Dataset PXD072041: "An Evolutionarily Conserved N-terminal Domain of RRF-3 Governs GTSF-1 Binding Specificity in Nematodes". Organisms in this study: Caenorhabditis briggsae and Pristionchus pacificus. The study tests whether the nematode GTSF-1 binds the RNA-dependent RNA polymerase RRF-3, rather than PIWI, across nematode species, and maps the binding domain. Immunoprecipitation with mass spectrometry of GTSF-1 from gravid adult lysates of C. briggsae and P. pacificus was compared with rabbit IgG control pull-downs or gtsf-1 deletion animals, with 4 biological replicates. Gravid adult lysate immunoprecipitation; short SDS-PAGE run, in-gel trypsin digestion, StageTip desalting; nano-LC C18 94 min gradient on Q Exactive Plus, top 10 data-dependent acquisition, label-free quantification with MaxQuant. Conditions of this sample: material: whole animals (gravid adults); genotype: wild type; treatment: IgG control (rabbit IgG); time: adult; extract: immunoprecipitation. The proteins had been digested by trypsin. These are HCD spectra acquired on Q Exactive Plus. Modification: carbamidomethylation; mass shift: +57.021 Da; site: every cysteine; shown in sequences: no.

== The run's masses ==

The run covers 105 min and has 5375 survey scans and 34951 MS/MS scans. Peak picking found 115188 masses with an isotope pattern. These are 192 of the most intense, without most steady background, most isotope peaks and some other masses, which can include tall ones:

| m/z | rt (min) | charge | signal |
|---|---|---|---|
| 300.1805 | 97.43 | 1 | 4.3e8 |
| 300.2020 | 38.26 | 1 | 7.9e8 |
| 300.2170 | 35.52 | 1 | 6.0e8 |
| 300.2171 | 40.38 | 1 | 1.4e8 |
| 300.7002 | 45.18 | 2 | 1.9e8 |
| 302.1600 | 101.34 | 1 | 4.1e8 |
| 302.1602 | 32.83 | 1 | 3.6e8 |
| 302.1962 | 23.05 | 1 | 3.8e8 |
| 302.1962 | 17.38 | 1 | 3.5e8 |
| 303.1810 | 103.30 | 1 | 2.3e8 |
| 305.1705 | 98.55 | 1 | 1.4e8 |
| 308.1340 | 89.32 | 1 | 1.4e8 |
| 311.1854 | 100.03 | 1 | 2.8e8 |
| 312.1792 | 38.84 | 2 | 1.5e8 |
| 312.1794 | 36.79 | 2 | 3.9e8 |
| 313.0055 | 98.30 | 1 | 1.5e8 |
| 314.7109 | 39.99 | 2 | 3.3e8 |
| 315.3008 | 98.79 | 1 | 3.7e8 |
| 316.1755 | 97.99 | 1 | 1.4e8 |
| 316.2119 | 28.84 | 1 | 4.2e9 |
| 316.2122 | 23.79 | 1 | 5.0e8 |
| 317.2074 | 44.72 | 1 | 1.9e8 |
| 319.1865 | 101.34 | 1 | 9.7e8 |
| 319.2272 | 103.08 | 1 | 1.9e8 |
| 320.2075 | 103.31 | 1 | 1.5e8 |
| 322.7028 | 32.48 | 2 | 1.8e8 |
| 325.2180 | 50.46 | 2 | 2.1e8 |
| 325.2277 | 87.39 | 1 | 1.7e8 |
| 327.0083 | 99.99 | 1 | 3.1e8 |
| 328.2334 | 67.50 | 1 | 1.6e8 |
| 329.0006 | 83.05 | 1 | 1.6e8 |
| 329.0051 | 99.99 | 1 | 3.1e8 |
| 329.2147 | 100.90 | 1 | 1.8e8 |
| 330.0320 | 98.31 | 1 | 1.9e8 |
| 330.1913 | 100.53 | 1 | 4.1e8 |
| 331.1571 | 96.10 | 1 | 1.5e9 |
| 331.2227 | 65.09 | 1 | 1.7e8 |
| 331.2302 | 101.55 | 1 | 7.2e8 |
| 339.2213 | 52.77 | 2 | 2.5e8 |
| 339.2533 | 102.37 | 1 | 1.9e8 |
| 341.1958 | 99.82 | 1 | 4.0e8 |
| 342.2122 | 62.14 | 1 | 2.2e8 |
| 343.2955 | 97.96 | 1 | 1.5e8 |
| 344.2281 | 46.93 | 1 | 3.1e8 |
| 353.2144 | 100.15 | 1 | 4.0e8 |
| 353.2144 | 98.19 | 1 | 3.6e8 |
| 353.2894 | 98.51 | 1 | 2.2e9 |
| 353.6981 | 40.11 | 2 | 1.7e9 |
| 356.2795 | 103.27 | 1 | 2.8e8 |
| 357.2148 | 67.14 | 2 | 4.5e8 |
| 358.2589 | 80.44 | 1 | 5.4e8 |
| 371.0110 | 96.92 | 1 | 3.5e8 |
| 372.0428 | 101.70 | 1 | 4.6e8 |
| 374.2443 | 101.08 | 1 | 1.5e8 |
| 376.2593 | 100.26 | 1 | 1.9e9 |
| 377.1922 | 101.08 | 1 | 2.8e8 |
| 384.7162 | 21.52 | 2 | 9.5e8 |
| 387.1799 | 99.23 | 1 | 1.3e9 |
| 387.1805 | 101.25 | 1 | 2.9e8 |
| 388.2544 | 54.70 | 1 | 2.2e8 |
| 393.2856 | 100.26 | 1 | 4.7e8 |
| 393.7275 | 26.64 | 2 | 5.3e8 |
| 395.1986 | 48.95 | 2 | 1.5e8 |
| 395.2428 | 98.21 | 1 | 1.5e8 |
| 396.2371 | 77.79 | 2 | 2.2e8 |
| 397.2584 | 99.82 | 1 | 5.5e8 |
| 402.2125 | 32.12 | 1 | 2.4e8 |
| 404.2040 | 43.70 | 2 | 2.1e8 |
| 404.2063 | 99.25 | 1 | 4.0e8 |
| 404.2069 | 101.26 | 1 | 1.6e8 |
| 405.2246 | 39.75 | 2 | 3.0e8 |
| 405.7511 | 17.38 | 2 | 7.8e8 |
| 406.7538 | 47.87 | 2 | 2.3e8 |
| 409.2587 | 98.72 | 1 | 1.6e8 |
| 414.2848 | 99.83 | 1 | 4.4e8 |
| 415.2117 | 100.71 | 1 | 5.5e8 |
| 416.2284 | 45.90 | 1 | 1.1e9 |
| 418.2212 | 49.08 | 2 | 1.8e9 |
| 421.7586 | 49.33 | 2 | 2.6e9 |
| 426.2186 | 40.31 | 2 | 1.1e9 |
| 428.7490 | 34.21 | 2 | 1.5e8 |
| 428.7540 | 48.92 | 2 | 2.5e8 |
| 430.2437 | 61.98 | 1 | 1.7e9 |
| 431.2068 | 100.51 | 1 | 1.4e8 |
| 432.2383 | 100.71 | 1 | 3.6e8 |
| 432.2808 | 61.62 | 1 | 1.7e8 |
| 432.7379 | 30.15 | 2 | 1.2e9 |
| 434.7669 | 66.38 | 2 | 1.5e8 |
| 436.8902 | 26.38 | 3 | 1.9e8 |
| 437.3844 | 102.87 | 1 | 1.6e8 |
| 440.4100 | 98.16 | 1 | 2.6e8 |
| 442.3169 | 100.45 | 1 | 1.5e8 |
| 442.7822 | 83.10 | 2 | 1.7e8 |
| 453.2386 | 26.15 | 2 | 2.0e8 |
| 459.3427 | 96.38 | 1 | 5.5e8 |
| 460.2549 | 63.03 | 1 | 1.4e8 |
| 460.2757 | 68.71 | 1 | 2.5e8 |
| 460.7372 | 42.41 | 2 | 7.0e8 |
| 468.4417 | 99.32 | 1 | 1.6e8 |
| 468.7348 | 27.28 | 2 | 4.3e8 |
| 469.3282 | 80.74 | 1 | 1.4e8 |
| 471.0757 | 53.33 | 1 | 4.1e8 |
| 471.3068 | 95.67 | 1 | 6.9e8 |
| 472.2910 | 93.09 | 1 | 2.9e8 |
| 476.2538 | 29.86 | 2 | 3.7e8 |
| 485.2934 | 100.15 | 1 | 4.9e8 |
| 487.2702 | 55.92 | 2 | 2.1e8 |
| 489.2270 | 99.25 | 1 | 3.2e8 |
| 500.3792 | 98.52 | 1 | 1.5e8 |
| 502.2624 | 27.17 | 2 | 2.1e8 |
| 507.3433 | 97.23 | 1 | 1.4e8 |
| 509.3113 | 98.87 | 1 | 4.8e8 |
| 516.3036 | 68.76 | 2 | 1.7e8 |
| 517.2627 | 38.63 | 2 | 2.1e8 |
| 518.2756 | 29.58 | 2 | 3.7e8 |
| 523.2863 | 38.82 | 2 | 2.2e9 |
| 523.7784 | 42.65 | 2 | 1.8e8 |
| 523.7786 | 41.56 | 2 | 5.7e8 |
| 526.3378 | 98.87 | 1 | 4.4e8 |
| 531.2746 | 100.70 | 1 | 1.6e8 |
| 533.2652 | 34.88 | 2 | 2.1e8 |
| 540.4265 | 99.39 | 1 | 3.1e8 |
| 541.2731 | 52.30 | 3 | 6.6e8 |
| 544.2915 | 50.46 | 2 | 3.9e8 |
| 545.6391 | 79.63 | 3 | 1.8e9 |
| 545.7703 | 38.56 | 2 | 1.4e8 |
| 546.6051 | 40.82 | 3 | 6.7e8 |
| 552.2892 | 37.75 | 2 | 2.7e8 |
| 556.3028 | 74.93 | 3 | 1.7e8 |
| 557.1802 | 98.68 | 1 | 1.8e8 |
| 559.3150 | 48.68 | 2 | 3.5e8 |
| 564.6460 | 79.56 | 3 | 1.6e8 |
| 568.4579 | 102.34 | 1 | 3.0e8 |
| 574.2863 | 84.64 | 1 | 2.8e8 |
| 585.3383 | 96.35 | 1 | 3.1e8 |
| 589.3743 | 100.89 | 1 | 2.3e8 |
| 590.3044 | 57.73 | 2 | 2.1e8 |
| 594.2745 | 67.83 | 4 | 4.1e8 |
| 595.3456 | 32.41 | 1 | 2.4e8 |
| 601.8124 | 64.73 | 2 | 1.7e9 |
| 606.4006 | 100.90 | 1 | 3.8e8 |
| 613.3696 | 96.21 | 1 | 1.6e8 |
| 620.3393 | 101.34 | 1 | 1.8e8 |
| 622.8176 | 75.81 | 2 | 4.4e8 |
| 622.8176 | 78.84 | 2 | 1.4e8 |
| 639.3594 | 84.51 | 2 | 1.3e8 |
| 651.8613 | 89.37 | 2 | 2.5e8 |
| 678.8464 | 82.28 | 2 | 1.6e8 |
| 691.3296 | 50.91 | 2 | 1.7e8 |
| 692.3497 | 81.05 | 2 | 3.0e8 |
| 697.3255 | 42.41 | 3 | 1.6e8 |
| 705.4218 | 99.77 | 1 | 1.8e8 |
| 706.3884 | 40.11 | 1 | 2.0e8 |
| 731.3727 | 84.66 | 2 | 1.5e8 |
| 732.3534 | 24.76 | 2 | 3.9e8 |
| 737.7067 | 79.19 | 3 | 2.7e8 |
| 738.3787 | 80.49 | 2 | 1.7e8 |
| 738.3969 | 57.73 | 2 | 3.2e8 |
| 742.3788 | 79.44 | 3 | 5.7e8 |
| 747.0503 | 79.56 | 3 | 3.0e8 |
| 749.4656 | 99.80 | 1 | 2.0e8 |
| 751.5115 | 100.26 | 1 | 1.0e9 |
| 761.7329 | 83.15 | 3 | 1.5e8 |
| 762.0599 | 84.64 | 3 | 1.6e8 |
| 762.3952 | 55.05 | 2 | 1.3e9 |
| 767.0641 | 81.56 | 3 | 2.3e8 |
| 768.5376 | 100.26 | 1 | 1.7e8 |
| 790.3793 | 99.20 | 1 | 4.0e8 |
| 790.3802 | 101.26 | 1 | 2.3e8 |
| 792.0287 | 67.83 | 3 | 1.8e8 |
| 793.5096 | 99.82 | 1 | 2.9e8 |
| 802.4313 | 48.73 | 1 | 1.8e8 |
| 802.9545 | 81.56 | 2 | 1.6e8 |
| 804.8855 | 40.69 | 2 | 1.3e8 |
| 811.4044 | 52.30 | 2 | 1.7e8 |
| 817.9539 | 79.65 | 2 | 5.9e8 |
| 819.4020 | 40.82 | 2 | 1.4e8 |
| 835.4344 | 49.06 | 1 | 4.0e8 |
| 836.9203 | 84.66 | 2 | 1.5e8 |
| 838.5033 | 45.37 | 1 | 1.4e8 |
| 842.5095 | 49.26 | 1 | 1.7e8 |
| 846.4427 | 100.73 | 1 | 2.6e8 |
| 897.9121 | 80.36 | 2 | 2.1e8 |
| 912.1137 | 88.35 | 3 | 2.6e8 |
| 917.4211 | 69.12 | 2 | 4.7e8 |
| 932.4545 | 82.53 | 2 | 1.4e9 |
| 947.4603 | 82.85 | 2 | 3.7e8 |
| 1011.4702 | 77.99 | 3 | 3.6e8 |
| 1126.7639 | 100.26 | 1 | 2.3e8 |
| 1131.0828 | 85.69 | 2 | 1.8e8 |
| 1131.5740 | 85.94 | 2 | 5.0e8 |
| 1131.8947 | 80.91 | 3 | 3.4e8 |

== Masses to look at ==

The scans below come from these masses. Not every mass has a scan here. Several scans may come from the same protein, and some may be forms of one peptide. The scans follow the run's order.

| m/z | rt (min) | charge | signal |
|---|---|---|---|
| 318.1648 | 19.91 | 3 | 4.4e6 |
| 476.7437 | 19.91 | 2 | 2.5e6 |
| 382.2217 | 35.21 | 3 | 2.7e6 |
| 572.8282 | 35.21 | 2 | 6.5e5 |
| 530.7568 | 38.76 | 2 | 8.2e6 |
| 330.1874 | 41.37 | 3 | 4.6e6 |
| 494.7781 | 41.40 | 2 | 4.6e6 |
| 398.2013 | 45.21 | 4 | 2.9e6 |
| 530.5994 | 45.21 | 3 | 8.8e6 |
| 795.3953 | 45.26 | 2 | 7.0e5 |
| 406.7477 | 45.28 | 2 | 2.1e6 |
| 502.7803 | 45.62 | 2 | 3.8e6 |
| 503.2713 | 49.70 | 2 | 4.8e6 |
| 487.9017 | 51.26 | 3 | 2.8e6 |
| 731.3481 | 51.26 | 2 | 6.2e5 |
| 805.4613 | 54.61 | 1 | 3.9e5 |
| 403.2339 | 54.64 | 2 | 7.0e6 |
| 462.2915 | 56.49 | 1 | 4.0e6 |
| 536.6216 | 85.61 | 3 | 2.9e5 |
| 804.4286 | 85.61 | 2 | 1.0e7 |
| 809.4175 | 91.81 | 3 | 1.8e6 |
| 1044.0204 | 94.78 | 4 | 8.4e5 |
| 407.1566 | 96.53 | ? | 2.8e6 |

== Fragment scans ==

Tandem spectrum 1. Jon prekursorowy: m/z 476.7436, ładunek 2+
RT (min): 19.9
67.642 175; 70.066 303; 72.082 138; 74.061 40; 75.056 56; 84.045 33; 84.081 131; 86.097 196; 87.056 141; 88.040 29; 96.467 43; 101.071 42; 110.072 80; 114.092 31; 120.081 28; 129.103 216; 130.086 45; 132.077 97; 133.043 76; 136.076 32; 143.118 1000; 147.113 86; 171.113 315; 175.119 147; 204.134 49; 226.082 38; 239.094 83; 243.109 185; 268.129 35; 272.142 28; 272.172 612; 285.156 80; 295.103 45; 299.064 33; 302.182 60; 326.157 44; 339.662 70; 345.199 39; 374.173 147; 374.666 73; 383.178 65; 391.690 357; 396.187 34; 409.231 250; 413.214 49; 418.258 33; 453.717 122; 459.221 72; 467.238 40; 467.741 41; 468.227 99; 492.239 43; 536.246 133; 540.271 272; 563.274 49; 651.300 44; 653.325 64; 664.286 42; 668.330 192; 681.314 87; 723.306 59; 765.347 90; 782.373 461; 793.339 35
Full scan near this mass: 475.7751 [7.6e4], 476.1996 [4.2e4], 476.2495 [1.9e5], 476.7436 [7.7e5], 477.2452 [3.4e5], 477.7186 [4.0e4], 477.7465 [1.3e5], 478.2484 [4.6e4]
Rank 1: GINQMHPR - high
Protein: Large ribosomal subunit protein uL30 (WBGene00094465, A0A2A6BUE6, Pristionchus pacificus)
Ions assigned:
175.119 → y1
272.172 → y2
409.231 → y3
540.271 → y4
668.330 → y5
782.373 → y6
391.690 → y6^2+
171.113 → b2
285.156 → b3
413.214 → b4
681.314 → b6
651.300 → y5-NH3
326.157 → y5-NH3^2+
765.347 → y6-NH3
383.178 → y6-NH3^2+
268.129 → b3-NH3
396.187 → b4-NH3
664.286 → b6-NH3
143.118 → a2
467.741 → p-H2O^2+
468.227 → p-NH3^2+
243.109 → internal-NQ
70.066 → imm. P
84.045 → imm. Q-NH3
86.097 → imm. L/I
87.056 → imm. N
101.071 → imm. Q
110.072 → imm. H

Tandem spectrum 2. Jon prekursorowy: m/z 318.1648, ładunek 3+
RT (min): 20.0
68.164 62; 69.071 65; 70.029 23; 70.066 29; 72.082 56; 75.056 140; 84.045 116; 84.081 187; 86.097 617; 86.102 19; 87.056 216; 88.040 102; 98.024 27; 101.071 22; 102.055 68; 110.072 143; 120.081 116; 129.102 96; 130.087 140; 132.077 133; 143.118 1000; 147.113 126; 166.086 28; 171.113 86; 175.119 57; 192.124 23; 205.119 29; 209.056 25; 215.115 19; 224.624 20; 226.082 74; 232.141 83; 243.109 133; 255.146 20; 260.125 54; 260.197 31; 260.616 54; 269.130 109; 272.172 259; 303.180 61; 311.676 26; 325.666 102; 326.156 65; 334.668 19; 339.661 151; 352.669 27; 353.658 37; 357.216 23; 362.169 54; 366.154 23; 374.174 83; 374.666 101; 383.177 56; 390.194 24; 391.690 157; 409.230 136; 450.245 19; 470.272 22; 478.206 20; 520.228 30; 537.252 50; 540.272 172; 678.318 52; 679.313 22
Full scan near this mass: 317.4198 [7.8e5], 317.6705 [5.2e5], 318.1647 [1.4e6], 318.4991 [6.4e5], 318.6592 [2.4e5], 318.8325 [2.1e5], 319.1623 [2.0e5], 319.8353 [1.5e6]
Same neutral mass as scan 1, in a different charge state and at about the same time. The peaks in common include that scan's b2, y1, y2, y3, y4 and y6^2+.
Rank 1: GINQMHPR - high
Protein: Large ribosomal subunit protein uL30 (WBGene00094465, A0A2A6BUE6, Pristionchus pacificus)
Ions assigned:
175.119 → y1
272.172 → y2
409.230 → y3
205.119 → y3^2+
540.272 → y4
334.668 → y5^2+
391.690 → y6^2+
171.113 → b2
255.146 → y2-NH3
326.156 → y5-NH3^2+
383.177 → y6-NH3^2+
143.118 → a2
215.115 → internal-NQ-CO
243.109 → internal-NQ
70.066 → imm. P
84.045 → imm. Q-NH3
86.097 → imm. L/I
87.056 → imm. N
101.071 → imm. Q
110.072 → imm. H

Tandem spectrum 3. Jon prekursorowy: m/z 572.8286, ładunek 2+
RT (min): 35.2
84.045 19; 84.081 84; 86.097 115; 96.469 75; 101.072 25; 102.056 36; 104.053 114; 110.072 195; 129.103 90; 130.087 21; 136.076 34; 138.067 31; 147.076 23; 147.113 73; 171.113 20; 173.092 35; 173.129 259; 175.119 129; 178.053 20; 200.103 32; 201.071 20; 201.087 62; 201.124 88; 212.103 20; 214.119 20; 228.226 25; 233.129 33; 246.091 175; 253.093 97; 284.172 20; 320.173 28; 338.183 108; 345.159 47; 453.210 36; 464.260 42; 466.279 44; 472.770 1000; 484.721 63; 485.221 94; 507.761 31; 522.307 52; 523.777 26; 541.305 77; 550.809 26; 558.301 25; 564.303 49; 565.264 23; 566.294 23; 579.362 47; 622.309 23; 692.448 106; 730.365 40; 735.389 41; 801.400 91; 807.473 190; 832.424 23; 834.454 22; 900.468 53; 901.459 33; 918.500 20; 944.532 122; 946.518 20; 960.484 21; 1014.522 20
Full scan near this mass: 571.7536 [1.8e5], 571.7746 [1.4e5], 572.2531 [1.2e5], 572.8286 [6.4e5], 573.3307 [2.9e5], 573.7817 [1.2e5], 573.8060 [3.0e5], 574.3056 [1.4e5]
Rank 1: TVHDLIYKR - high
Protein: Large ribosomal subunit protein uL30 (WBGene00094465, A0A2A6BUE6, Pristionchus pacificus)
Ions assigned:
175.119 → y1
466.279 → y3
579.362 → y4
692.448 → y5
807.473 → y6
944.532 → y7
472.770 → y7^2+
522.307 → y8^2+
201.124 → b2
338.183 → b3
453.210 → b4
566.294 → b5
464.260 → y7-NH3^2+
320.173 → b3-H2O
173.129 → a2
253.093 → internal-HD
84.081 → imm. K-NH3
86.097 → imm. L/I
110.072 → imm. H
136.076 → imm. Y

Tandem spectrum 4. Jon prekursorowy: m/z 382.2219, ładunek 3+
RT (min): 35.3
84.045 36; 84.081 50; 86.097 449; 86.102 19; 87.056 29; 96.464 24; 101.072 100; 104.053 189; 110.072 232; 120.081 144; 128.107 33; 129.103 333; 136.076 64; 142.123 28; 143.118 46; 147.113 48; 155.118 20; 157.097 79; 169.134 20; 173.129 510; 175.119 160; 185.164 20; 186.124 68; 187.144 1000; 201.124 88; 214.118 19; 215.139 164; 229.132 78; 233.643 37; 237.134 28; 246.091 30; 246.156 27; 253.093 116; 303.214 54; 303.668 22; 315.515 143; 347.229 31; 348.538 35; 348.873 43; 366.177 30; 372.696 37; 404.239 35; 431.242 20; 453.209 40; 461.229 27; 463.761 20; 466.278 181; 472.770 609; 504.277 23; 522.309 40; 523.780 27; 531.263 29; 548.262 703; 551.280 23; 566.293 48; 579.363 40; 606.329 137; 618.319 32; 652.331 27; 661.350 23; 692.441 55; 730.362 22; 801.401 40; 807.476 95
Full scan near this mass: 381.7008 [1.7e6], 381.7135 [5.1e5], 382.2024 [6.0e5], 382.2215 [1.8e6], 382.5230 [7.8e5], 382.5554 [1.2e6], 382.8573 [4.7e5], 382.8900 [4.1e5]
The same neutral mass as scan 3, at another charge and at about the same time. Shared peaks include scan 3's b5, y1, y3, y4, y5, y6, y7^2+ and y8^2+.
Rank 1: TVHDLIYKR - high
Protein: Large ribosomal subunit protein uL30 (WBGene00094465, A0A2A6BUE6, Pristionchus pacificus)
Ions assigned:
175.119 → y1
303.214 → y2
466.278 → y3
233.643 → y3^2+
579.363 → y4
692.441 → y5
807.476 → y6
404.239 → y6^2+
472.770 → y7^2+
315.515 → y7^3+
522.309 → y8^2+
348.538 → y8^3+
201.124 → b2
453.209 → b4
566.293 → b5
463.761 → y7-H2O^2+
173.129 → a2
366.177 → internal-HDL
84.081 → imm. K-NH3
86.097 → imm. L/I
110.072 → imm. H
136.076 → imm. Y
348.873 → y8^3+ 13C

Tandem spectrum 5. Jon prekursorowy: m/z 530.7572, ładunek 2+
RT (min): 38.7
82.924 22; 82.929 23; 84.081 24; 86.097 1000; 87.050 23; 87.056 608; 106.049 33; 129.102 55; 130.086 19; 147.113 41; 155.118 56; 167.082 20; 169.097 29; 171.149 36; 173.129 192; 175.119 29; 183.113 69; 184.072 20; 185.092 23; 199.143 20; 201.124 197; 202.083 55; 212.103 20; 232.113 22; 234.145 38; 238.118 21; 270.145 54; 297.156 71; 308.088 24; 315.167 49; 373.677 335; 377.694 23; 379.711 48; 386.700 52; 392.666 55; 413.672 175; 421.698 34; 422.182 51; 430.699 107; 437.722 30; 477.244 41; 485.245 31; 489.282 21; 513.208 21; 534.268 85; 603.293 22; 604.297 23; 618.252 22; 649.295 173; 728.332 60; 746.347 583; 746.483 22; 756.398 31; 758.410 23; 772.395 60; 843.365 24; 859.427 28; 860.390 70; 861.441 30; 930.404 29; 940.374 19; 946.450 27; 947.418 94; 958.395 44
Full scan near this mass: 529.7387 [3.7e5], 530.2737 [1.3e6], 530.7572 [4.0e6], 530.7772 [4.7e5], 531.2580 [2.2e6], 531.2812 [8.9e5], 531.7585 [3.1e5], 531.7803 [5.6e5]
Rank 1: LSNPN[Deamidated]GGWSK - high
Protein: Large ribosomal subunit protein uL30 (WBGene00094465, A0A2A6BUE6, Pristionchus pacificus)
Ions assigned:
147.113 → y1
234.145 → y2
477.244 → y4
534.268 → y5
649.295 → y6
746.347 → y7
373.677 → y7^2+
860.390 → y8
430.699 → y8^2+
947.418 → y9
201.124 → b2
315.167 → b3
129.102 → y1-H2O
130.086 → y1-NH3
728.332 → y7-H2O
843.365 → y8-NH3
421.698 → y8-H2O^2+
422.182 → y8-NH3^2+
930.404 → y9-NH3
183.113 → b2-H2O
297.156 → b3-H2O
173.129 → a2
184.072 → internal-SN-H2O
202.083 → internal-SN
212.103 → internal-NP
513.208 → internal-PN[Deamidated]GGW
84.081 → imm. K-NH3
86.097 → imm. L/I
87.056 → imm. N

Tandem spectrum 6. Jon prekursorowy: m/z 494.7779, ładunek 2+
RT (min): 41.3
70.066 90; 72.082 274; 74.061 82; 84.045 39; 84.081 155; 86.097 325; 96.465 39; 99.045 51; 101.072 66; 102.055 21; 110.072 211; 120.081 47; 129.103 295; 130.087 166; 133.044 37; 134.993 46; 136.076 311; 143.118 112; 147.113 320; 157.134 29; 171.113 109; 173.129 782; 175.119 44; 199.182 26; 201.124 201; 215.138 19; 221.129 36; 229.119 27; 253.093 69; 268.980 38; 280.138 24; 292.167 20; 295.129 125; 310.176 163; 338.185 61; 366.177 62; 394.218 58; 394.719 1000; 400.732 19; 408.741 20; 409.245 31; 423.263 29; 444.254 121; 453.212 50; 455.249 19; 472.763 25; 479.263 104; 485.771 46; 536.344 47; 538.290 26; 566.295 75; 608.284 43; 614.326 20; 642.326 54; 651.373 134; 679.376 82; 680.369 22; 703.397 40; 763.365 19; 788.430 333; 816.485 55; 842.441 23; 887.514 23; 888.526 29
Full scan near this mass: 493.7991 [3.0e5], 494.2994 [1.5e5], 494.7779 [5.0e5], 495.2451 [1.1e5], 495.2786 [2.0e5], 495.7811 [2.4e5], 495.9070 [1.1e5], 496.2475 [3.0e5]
Relative to scan 3, this peptide measures about 156.10 Da lighter. Shared peaks include that scan's b2, b3, b4 and b5. Moved by the same mass: that scan's y3 to 310.176 (y2 here), y4 to 423.263 (y3 here), y5 to 536.344 (y4 here), y6 to 651.373 (y5 here), y7 to 788.430 (y6 here).
Rank 1: TVHDLIYK - high
Protein: Large ribosomal subunit protein uL30 (WBGene00094465, A0A2A6BUE6, Pristionchus pacificus)
Ions assigned:
147.113 → y1
310.176 → y2
423.263 → y3
536.344 → y4
651.373 → y5
788.430 → y6
394.719 → y6^2+
444.254 → y7^2+
201.124 → b2
338.185 → b3
453.212 → b4
566.295 → b5
679.376 → b6
842.441 → b7
129.103 → y1-H2O
130.087 → y1-NH3
292.167 → y2-H2O
74.061 → a1
173.129 → a2
485.771 → p-H2O^2+
229.119 → internal-DL
253.093 → internal-HD
366.177 → internal-HDL
479.263 → internal-HDLI
72.082 → imm. V
84.081 → imm. K-NH3
86.097 → imm. L/I
110.072 → imm. H
136.076 → imm. Y

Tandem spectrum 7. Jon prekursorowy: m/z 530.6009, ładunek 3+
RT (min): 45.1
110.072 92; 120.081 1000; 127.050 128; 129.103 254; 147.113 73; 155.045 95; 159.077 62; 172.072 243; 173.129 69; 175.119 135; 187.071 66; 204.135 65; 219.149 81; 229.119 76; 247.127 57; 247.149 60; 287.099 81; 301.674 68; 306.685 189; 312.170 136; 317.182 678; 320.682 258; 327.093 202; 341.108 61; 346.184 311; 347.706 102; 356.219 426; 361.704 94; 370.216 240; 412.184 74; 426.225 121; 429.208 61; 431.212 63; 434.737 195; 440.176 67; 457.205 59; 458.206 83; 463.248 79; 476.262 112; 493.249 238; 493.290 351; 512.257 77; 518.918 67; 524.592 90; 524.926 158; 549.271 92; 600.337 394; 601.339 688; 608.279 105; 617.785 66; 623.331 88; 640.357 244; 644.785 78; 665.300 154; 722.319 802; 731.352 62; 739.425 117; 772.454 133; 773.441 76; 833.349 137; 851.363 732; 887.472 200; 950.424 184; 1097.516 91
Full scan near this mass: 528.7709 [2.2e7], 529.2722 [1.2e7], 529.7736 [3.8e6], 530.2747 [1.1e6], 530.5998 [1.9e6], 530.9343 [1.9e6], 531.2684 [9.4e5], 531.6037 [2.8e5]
Rank 1: KLNHFVEGGDFGNR - high
Protein: Large ribosomal subunit protein uL30 (WBGene00094465, A0A2A6BUE6, Pristionchus pacificus)
Ions assigned:
175.119 → y1
346.184 → y3
493.249 → y4
247.127 → y4^2+
608.279 → y5
665.300 → y6
722.319 → y7
851.363 → y8
950.424 → y9
617.785 → y11^2+
731.352 → y13^2+
493.290 → b4
247.149 → b4^2+
640.357 → b5
320.682 → b5^2+
739.425 → b6
370.216 → b6^2+
434.737 → b7^2+
463.248 → b8^2+
549.271 → b10^2+
833.349 → y8-H2O
476.262 → b4-NH3
623.331 → b5-NH3
312.170 → b5-NH3^2+
361.704 → b6-NH3^2+
426.225 → b7-NH3^2+
524.592 → p-H2O^3+
524.926 → p-NH3^3+
159.077 → internal-EG-CO
172.072 → internal-GN
187.071 → internal-EG
229.119 → internal-VE
110.072 → imm. H
120.081 → imm. F

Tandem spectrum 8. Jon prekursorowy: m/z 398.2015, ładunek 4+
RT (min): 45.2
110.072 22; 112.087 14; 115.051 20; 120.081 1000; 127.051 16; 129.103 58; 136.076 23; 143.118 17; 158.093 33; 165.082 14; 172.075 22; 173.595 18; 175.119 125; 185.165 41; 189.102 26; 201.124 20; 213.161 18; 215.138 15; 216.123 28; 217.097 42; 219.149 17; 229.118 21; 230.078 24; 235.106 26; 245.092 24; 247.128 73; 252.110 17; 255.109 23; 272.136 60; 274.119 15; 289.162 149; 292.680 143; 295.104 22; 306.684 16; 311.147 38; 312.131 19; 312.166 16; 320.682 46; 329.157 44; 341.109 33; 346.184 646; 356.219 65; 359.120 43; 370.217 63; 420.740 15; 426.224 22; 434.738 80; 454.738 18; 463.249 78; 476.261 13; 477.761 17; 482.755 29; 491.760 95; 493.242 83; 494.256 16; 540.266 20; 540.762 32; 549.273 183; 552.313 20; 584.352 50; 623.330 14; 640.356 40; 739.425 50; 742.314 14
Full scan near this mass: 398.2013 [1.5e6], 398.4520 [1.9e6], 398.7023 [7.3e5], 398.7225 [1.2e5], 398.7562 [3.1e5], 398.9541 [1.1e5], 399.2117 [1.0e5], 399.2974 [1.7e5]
The same neutral mass as scan 7, in a different charge state and at about the same time. Shared peaks include that scan's b6, b6^2+, b7^2+, b8^2+, b10^2+, y1, y3 and y4^2+.
Rank 1: KLNHFVEGGDFGNR - high
Protein: Large ribosomal subunit protein uL30 (WBGene00094465, A0A2A6BUE6, Pristionchus pacificus)
Ions assigned:
175.119 → y1
289.162 → y2
346.184 → y3
173.595 → y3^2+
247.128 → y4^2+
640.356 → b5
320.682 → b5^2+
739.425 → b6
370.217 → b6^2+
434.738 → b7^2+
463.249 → b8^2+
491.760 → b9^2+
549.273 → b10^2+
158.093 → y1-NH3
272.136 → y2-NH3
329.157 → y3-NH3
165.082 → y3-NH3^2+
476.261 → b4-NH3
623.330 → b5-NH3
312.166 → b5-NH3^2+
426.224 → b7-NH3^2+
454.738 → b8-NH3^2+
482.755 → b9-H2O^2+
540.266 → b10-H2O^2+
540.762 → b10-NH3^2+
115.051 → internal-GG
201.124 → internal-VE-CO
229.118 → internal-VE
230.078 → internal-GGD
252.110 → internal-NH
359.120 → internal-EGGD
110.072 → imm. H
112.087 → imm. R-NH3
120.081 → imm. F

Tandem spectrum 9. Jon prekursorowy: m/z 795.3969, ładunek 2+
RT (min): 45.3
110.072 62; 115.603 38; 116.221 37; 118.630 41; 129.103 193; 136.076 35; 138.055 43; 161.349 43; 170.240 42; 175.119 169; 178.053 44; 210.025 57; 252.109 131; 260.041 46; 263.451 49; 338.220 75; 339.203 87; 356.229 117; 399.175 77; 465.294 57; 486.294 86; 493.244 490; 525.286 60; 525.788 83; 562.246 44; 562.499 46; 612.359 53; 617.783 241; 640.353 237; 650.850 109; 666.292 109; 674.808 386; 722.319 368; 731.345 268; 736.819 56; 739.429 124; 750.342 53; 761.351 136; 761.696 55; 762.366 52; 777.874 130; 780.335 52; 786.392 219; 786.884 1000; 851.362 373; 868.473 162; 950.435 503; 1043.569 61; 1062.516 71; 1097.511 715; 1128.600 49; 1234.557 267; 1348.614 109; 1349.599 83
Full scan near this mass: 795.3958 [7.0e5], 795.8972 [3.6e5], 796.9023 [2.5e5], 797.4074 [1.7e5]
Same neutral mass as scan 7, in a different charge state and at about the same time. Recurring here: that scan's b6, y1, y4, y7, y8, y9, y11^2+ and y13^2+.
Rank 1: KLNHFVEGGDFGNR - high
Protein: Large ribosomal subunit protein uL30 (WBGene00094465, A0A2A6BUE6, Pristionchus pacificus)
Ions assigned:
175.119 → y1
493.244 → y4
722.319 → y7
851.362 → y8
950.435 → y9
1097.511 → y10
1234.557 → y11
617.783 → y11^2+
1348.614 → y12
674.808 → y12^2+
731.345 → y13^2+
356.229 → b3
640.353 → b5
739.429 → b6
868.473 → b7
666.292 → y12-NH3^2+
338.220 → b3-H2O
339.203 → b3-NH3
612.359 → a5
786.392 → p-H2O^2+
786.884 → p-NH3^2+
252.109 → internal-NH
399.175 → internal-NHF
110.072 → imm. H

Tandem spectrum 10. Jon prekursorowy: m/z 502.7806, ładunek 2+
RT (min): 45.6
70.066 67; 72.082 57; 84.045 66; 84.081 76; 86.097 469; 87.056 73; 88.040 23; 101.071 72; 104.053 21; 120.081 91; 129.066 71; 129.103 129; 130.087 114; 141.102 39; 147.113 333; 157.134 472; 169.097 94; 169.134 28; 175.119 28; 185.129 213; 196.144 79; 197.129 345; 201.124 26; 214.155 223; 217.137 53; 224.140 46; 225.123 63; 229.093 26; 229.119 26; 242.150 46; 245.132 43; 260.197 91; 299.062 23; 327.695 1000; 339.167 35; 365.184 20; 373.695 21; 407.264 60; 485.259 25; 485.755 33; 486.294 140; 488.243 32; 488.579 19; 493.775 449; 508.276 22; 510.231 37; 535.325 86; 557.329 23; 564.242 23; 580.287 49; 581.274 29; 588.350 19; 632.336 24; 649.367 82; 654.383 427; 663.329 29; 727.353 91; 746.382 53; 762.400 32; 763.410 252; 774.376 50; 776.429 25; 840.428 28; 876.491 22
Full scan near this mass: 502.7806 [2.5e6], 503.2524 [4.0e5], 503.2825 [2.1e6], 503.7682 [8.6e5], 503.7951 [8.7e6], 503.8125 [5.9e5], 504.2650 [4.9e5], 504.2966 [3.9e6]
Rank 1: QINNGAFIK - high
Protein: Large ribosomal subunit protein uL30 (WBGene00094465, A0A2A6BUE6, Pristionchus pacificus)
Ions assigned:
147.113 → y1
260.197 → y2
407.264 → y3
535.325 → y5
649.367 → y6
763.410 → y7
876.491 → y8
242.150 → b2
129.103 → y1-H2O
130.087 → y1-NH3
632.336 → y6-NH3
746.382 → y7-NH3
373.695 → y7-NH3^2+
224.140 → b2-H2O
225.123 → b2-NH3
339.167 → b3-NH3
510.231 → b5-NH3
580.287 → b6-H2O
581.274 → b6-NH3
727.353 → b7-H2O
101.071 → a1
214.155 → a2
493.775 → p-H2O^2+
129.066 → internal-GA
229.093 → internal-NN
84.045 → imm. Q-NH3
84.081 → imm. K-NH3
86.097 → imm. L/I
87.056 → imm. N
120.081 → imm. F

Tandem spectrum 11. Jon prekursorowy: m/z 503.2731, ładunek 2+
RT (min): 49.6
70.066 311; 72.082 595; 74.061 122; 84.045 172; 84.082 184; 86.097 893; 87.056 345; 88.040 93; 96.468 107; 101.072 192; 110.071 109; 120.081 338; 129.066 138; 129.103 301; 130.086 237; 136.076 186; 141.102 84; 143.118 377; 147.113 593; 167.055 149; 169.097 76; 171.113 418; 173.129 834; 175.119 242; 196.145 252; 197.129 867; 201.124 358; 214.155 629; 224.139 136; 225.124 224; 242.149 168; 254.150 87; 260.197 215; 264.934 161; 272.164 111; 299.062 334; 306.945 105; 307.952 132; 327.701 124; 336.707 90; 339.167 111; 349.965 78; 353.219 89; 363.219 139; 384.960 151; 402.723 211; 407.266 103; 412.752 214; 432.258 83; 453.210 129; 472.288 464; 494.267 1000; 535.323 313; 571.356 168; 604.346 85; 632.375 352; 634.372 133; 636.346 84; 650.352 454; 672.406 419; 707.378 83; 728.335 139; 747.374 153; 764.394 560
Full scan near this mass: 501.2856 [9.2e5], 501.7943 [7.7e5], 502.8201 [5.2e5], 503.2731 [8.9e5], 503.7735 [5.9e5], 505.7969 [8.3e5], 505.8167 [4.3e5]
Compared with scan 10, this peptide measures about 0.99 Da heavier. Shared peaks include scan 10's b2, y1, y2, y3 and y5. Shifted by that mass: scan 10's y6 to 650.352, y7 to 764.394.
Rank 1: QINN[Deamidated]GAFIK - high
Protein: Large ribosomal subunit protein uL30 (WBGene00094465, A0A2A6BUE6, Pristionchus pacificus)
Ions assigned:
147.113 → y1
260.197 → y2
407.266 → y3
535.323 → y5
650.352 → y6
764.394 → y7
242.149 → b2
129.103 → y1-H2O
130.086 → y1-NH3
747.374 → y7-NH3
224.139 → b2-H2O
225.124 → b2-NH3
339.167 → b3-NH3
453.210 → b4-H2O
728.335 → b7-H2O
101.072 → a1
214.155 → a2
494.267 → p-H2O^2+
84.045 → imm. Q-NH3
84.082 → imm. K-NH3
86.097 → imm. L/I
87.056 → imm. N
120.081 → imm. F

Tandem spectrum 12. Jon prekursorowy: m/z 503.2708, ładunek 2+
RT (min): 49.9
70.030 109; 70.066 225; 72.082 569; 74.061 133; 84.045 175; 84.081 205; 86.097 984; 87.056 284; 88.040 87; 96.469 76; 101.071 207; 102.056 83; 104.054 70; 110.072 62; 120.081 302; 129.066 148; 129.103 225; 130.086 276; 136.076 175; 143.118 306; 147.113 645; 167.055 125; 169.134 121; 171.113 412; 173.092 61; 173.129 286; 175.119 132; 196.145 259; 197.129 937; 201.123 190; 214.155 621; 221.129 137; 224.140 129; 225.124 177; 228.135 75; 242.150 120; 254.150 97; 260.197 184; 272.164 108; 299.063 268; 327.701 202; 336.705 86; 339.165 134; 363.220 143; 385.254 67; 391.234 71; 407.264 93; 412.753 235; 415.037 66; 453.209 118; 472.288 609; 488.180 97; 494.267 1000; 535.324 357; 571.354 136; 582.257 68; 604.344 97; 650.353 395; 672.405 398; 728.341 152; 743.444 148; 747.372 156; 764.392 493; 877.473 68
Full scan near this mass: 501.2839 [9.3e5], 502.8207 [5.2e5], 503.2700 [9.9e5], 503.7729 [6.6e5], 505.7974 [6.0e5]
Same precursor as scan 11 and at about the same time. Shared peaks include that scan's b2, y1, y2, y3, y5, y6 and y7.
Rank 1: QINN[Deamidated]GAFIK - high
Protein: Large ribosomal subunit protein uL30 (WBGene00094465, A0A2A6BUE6, Pristionchus pacificus)
Ions assigned:
147.113 → y1
260.197 → y2
407.264 → y3
535.324 → y5
650.353 → y6
764.392 → y7
877.473 → y8
242.150 → b2
129.103 → y1-H2O
130.086 → y1-NH3
747.372 → y7-NH3
224.140 → b2-H2O
225.124 → b2-NH3
339.165 → b3-NH3
453.209 → b4-H2O
582.257 → b6-NH3
728.341 → b7-H2O
101.071 → a1
214.155 → a2
494.267 → p-H2O^2+
129.066 → internal-GA
228.135 → internal-IN
84.045 → imm. Q-NH3
84.081 → imm. K-NH3
86.097 → imm. L/I
87.056 → imm. N
120.081 → imm. F

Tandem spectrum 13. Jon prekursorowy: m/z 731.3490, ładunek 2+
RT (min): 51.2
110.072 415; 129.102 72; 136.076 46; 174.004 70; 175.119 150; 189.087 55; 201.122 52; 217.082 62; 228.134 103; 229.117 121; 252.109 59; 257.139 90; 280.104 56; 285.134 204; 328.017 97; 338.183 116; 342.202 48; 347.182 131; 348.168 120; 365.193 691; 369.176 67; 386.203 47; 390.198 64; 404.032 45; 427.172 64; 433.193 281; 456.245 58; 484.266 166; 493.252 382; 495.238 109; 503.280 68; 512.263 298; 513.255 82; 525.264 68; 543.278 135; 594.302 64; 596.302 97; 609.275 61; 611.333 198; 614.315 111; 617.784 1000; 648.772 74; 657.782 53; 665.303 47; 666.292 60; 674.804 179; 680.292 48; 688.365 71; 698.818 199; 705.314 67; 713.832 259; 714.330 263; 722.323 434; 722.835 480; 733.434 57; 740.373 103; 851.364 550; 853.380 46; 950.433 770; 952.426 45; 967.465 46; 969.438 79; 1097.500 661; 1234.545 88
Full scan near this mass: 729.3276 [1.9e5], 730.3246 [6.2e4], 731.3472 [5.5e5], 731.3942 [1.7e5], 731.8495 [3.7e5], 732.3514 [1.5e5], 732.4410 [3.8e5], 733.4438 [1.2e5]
Against scan 8, this peptide measures about 128.09 Da lighter. Recurring here: that scan's y1. Shifted by that mass: that scan's b5 to 512.263 (b4 here), b6 to 611.333 (b5 here).
Rank 1: LNHFVEGGDFGNR - high
Protein: Large ribosomal subunit protein uL30 (WBGene00094465, A0A2A6BUE6, Pristionchus pacificus)
Ions assigned:
175.119 → y1
493.252 → y4
665.303 → y6
722.323 → y7
851.364 → y8
950.433 → y9
1097.500 → y10
617.784 → y11^2+
674.804 → y12^2+
228.134 → b2
365.193 → b3
512.263 → b4
611.333 → b5
740.373 → b6
969.438 → b9
609.275 → y11-NH3^2+
666.292 → y12-NH3^2+
347.182 → b3-H2O
348.168 → b3-NH3
495.238 → b4-NH3
594.302 → b5-NH3
390.198 → b7-H2O^2+
484.266 → a4
722.835 → p-NH3^2+
201.122 → internal-VE-CO
229.117 → internal-VE
252.109 → internal-NH
257.139 → internal-HF-CO
285.134 → internal-HF
110.072 → imm. H

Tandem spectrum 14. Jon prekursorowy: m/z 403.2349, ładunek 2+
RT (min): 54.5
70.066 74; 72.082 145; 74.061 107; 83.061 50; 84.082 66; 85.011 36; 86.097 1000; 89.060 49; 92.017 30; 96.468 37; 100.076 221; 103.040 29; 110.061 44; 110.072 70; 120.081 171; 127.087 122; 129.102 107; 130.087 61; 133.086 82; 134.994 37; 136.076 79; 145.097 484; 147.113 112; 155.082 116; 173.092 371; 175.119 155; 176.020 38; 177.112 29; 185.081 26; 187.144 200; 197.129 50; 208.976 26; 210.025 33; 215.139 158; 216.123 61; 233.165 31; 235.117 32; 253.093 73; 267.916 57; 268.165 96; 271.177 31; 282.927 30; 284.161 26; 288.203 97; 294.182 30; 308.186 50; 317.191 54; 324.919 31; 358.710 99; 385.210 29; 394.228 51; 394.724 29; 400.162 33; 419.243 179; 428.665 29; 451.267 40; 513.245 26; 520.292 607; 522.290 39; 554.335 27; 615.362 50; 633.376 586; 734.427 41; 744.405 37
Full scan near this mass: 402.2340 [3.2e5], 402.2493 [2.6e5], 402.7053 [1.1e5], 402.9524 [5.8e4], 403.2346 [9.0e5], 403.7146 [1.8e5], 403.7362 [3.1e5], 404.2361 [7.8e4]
Rank 1: ATLTMLR - high
Protein: Large ribosomal subunit protein uL30 (WBGene00094465, A0A2A6BUE6, Pristionchus pacificus)
Ions assigned:
175.119 → y1
288.203 → y2
419.243 → y3
520.292 → y4
633.376 → y5
317.191 → y5^2+
734.427 → y6
173.092 → b2
271.177 → y2-NH3
615.362 → y5-H2O
308.186 → y5-H2O^2+
358.710 → y6-H2O^2+
155.082 → b2-H2O
268.165 → b3-H2O
145.097 → a2
394.228 → p-H2O^2+
394.724 → p-NH3^2+
187.144 → internal-TL-CO
197.129 → internal-TL-H2O
215.139 → internal-TL
74.061 → imm. T
86.097 → imm. L/I

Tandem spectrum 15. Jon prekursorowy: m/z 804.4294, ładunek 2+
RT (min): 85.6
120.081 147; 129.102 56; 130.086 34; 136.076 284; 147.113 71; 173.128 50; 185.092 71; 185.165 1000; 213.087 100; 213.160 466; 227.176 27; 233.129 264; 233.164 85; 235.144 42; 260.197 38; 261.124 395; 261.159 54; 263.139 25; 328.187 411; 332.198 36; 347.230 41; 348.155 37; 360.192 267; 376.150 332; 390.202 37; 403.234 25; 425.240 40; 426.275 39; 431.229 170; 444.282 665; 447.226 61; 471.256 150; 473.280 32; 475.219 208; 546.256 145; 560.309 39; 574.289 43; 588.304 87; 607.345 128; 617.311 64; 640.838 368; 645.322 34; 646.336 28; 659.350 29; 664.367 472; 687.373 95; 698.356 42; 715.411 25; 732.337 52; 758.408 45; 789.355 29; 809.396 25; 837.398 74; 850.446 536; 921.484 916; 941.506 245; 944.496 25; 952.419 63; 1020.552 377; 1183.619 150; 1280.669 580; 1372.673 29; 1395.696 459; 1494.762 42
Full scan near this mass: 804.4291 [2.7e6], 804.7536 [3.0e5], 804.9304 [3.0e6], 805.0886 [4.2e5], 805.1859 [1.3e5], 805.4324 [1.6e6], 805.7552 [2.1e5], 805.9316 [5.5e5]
Rank 1: IVDPYVAWGYPSLK - high
Protein: Large ribosomal subunit protein uL30 (WBGene00094465, A0A2A6BUE6, Pristionchus pacificus)
Ions assigned:
147.113 → y1
260.197 → y2
347.230 → y3
444.282 → y4
607.345 → y5
664.367 → y6
850.446 → y7
921.484 → y8
1020.552 → y9
1183.619 → y10
1280.669 → y11
640.838 → y11^2+
1395.696 → y12
698.356 → y12^2+
1494.762 → y13
213.160 → b2
328.187 → b3
425.240 → b4
588.304 → b5
687.373 → b6
758.408 → b7
944.496 → b8
129.102 → y1-H2O
130.086 → y1-NH3
426.275 → y4-H2O
185.165 → a2
560.309 → a5
185.092 → internal-PS
213.087 → internal-DP
233.129 → internal-PY-CO
235.144 → internal-YV-CO
261.124 → internal-PY
263.139 → internal-YV
348.155 → internal-YPS
360.192 → internal-PYV
376.150 → internal-DPY
431.229 → internal-PYVA
475.219 → internal-VDPY
617.311 → internal-PYVAW
136.076 → imm. Y

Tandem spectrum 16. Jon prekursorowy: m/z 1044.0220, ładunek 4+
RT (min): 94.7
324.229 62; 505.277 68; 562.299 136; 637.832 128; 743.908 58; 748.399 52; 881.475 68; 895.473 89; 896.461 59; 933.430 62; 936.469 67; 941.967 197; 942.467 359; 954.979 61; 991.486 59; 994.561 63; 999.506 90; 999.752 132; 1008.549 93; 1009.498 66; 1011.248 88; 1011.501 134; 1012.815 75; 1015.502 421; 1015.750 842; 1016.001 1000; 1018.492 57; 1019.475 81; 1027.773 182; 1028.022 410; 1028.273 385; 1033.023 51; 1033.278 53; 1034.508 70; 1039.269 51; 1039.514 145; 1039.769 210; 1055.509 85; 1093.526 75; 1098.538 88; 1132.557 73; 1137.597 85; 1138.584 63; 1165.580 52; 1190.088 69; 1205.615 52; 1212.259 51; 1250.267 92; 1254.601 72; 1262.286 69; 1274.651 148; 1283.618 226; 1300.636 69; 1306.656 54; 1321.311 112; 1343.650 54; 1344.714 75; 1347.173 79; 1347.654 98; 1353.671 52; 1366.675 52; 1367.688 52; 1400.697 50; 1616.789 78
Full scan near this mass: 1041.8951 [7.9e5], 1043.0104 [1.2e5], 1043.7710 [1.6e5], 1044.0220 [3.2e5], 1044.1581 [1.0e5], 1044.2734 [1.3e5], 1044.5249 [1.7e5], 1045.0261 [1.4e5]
Rank 1: IPITNNDIIENELGKEDLICM[Oxidation]EDLVHEIFSVGPNFK at M+1 - high
Protein: Large ribosomal subunit protein uL30 (WBGene00094465, A0A2A6BUE6, Pristionchus pacificus)
Ions assigned:
505.277 → y4
562.299 → y5
748.399 → y7
895.473 → y8
1008.549 → y9
1137.597 → y10
1274.651 → y11
637.832 → y11^2+
743.908 → y13^2+
1019.475 → y17^2+
1132.557 → y19^2+
1190.088 → y20^2+
1254.601 → y21^2+
1347.173 → y23^2+
1283.618 → y33^3+
1321.311 → y34^3+
1353.671 → y35^3+
1015.502 → y35^4+
324.229 → b3
881.475 → b8
994.561 → b9
1366.675 → b12
954.979 → b17^2+
1343.650 → b23^2+
1055.509 → b27^3+
1027.773 → p-CH4SO^4+
1039.269 → p-H2O^4+
1039.514 → p-NH3^4+
1015.750 → y35^4+ 13C
1016.001 → y35^4+ 13C2
1028.022 → p-CH4SO^4+ 13C
1028.273 → p-CH4SO^4+ 13C2
1039.769 → p-NH3^4+ 13C
1367.688 → b12 13C

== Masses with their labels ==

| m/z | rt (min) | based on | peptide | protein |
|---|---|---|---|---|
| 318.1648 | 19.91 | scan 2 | GINQMHPR | Large ribosomal subunit protein uL30 (A0A2A6BUE6) |
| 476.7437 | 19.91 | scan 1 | GINQMHPR | Large ribosomal subunit protein uL30 (A0A2A6BUE6) |
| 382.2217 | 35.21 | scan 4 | TVHDLIYKR | Large ribosomal subunit protein uL30 (A0A2A6BUE6) |
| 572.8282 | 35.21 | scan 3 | TVHDLIYKR | Large ribosomal subunit protein uL30 (A0A2A6BUE6) |
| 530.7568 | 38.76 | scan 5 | LSNPN[Deamidated]GGWSK | Large ribosomal subunit protein uL30 (A0A2A6BUE6) |
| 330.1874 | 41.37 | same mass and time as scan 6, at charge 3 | TVHDLIYK | Large ribosomal subunit protein uL30 (A0A2A6BUE6) |
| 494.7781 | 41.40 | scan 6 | TVHDLIYK | Large ribosomal subunit protein uL30 (A0A2A6BUE6) |
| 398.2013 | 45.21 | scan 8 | KLNHFVEGGDFGNR | Large ribosomal subunit protein uL30 (A0A2A6BUE6) |
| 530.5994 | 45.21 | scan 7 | KLNHFVEGGDFGNR | Large ribosomal subunit protein uL30 (A0A2A6BUE6) |
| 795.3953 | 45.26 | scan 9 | KLNHFVEGGDFGNR | Large ribosomal subunit protein uL30 (A0A2A6BUE6) |
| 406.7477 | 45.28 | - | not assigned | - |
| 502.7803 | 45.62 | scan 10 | QINNGAFIK | Large ribosomal subunit protein uL30 (A0A2A6BUE6) |
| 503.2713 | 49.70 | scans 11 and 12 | QINN[Deamidated]GAFIK | Large ribosomal subunit protein uL30 (A0A2A6BUE6) |
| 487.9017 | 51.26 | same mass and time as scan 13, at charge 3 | LNHFVEGGDFGNR | Large ribosomal subunit protein uL30 (A0A2A6BUE6) |
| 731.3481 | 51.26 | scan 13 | LNHFVEGGDFGNR | Large ribosomal subunit protein uL30 (A0A2A6BUE6) |
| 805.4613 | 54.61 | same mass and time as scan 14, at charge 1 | ATLTMLR | Large ribosomal subunit protein uL30 (A0A2A6BUE6) |
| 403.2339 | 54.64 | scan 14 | ATLTMLR | Large ribosomal subunit protein uL30 (A0A2A6BUE6) |
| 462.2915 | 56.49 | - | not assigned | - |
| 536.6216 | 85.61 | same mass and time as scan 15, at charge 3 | IVDPYVAWGYPSLK | Large ribosomal subunit protein uL30 (A0A2A6BUE6) |
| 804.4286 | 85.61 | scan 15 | IVDPYVAWGYPSLK | Large ribosomal subunit protein uL30 (A0A2A6BUE6) |
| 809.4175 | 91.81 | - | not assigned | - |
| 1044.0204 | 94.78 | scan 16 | IPITNNDIIENELGKEDLICM[Oxidation]EDLVHEIFSVGPNFK at M+1 | Large ribosomal subunit protein uL30 (A0A2A6BUE6) |
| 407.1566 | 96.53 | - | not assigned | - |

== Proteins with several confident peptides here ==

- Scans 1, 2, 3, 4, 5, 6, 7, 8, 9, 10, 11, 12, 13, 14, 15 and 16: 10 peptides of Large ribosomal subunit protein uL30 (WBGene00094465, A0A2A6BUE6, Pristionchus pacificus). These scans cover residues 93-100, 112-120, 124-153, 163-198 and 209-232 of its 244 residues.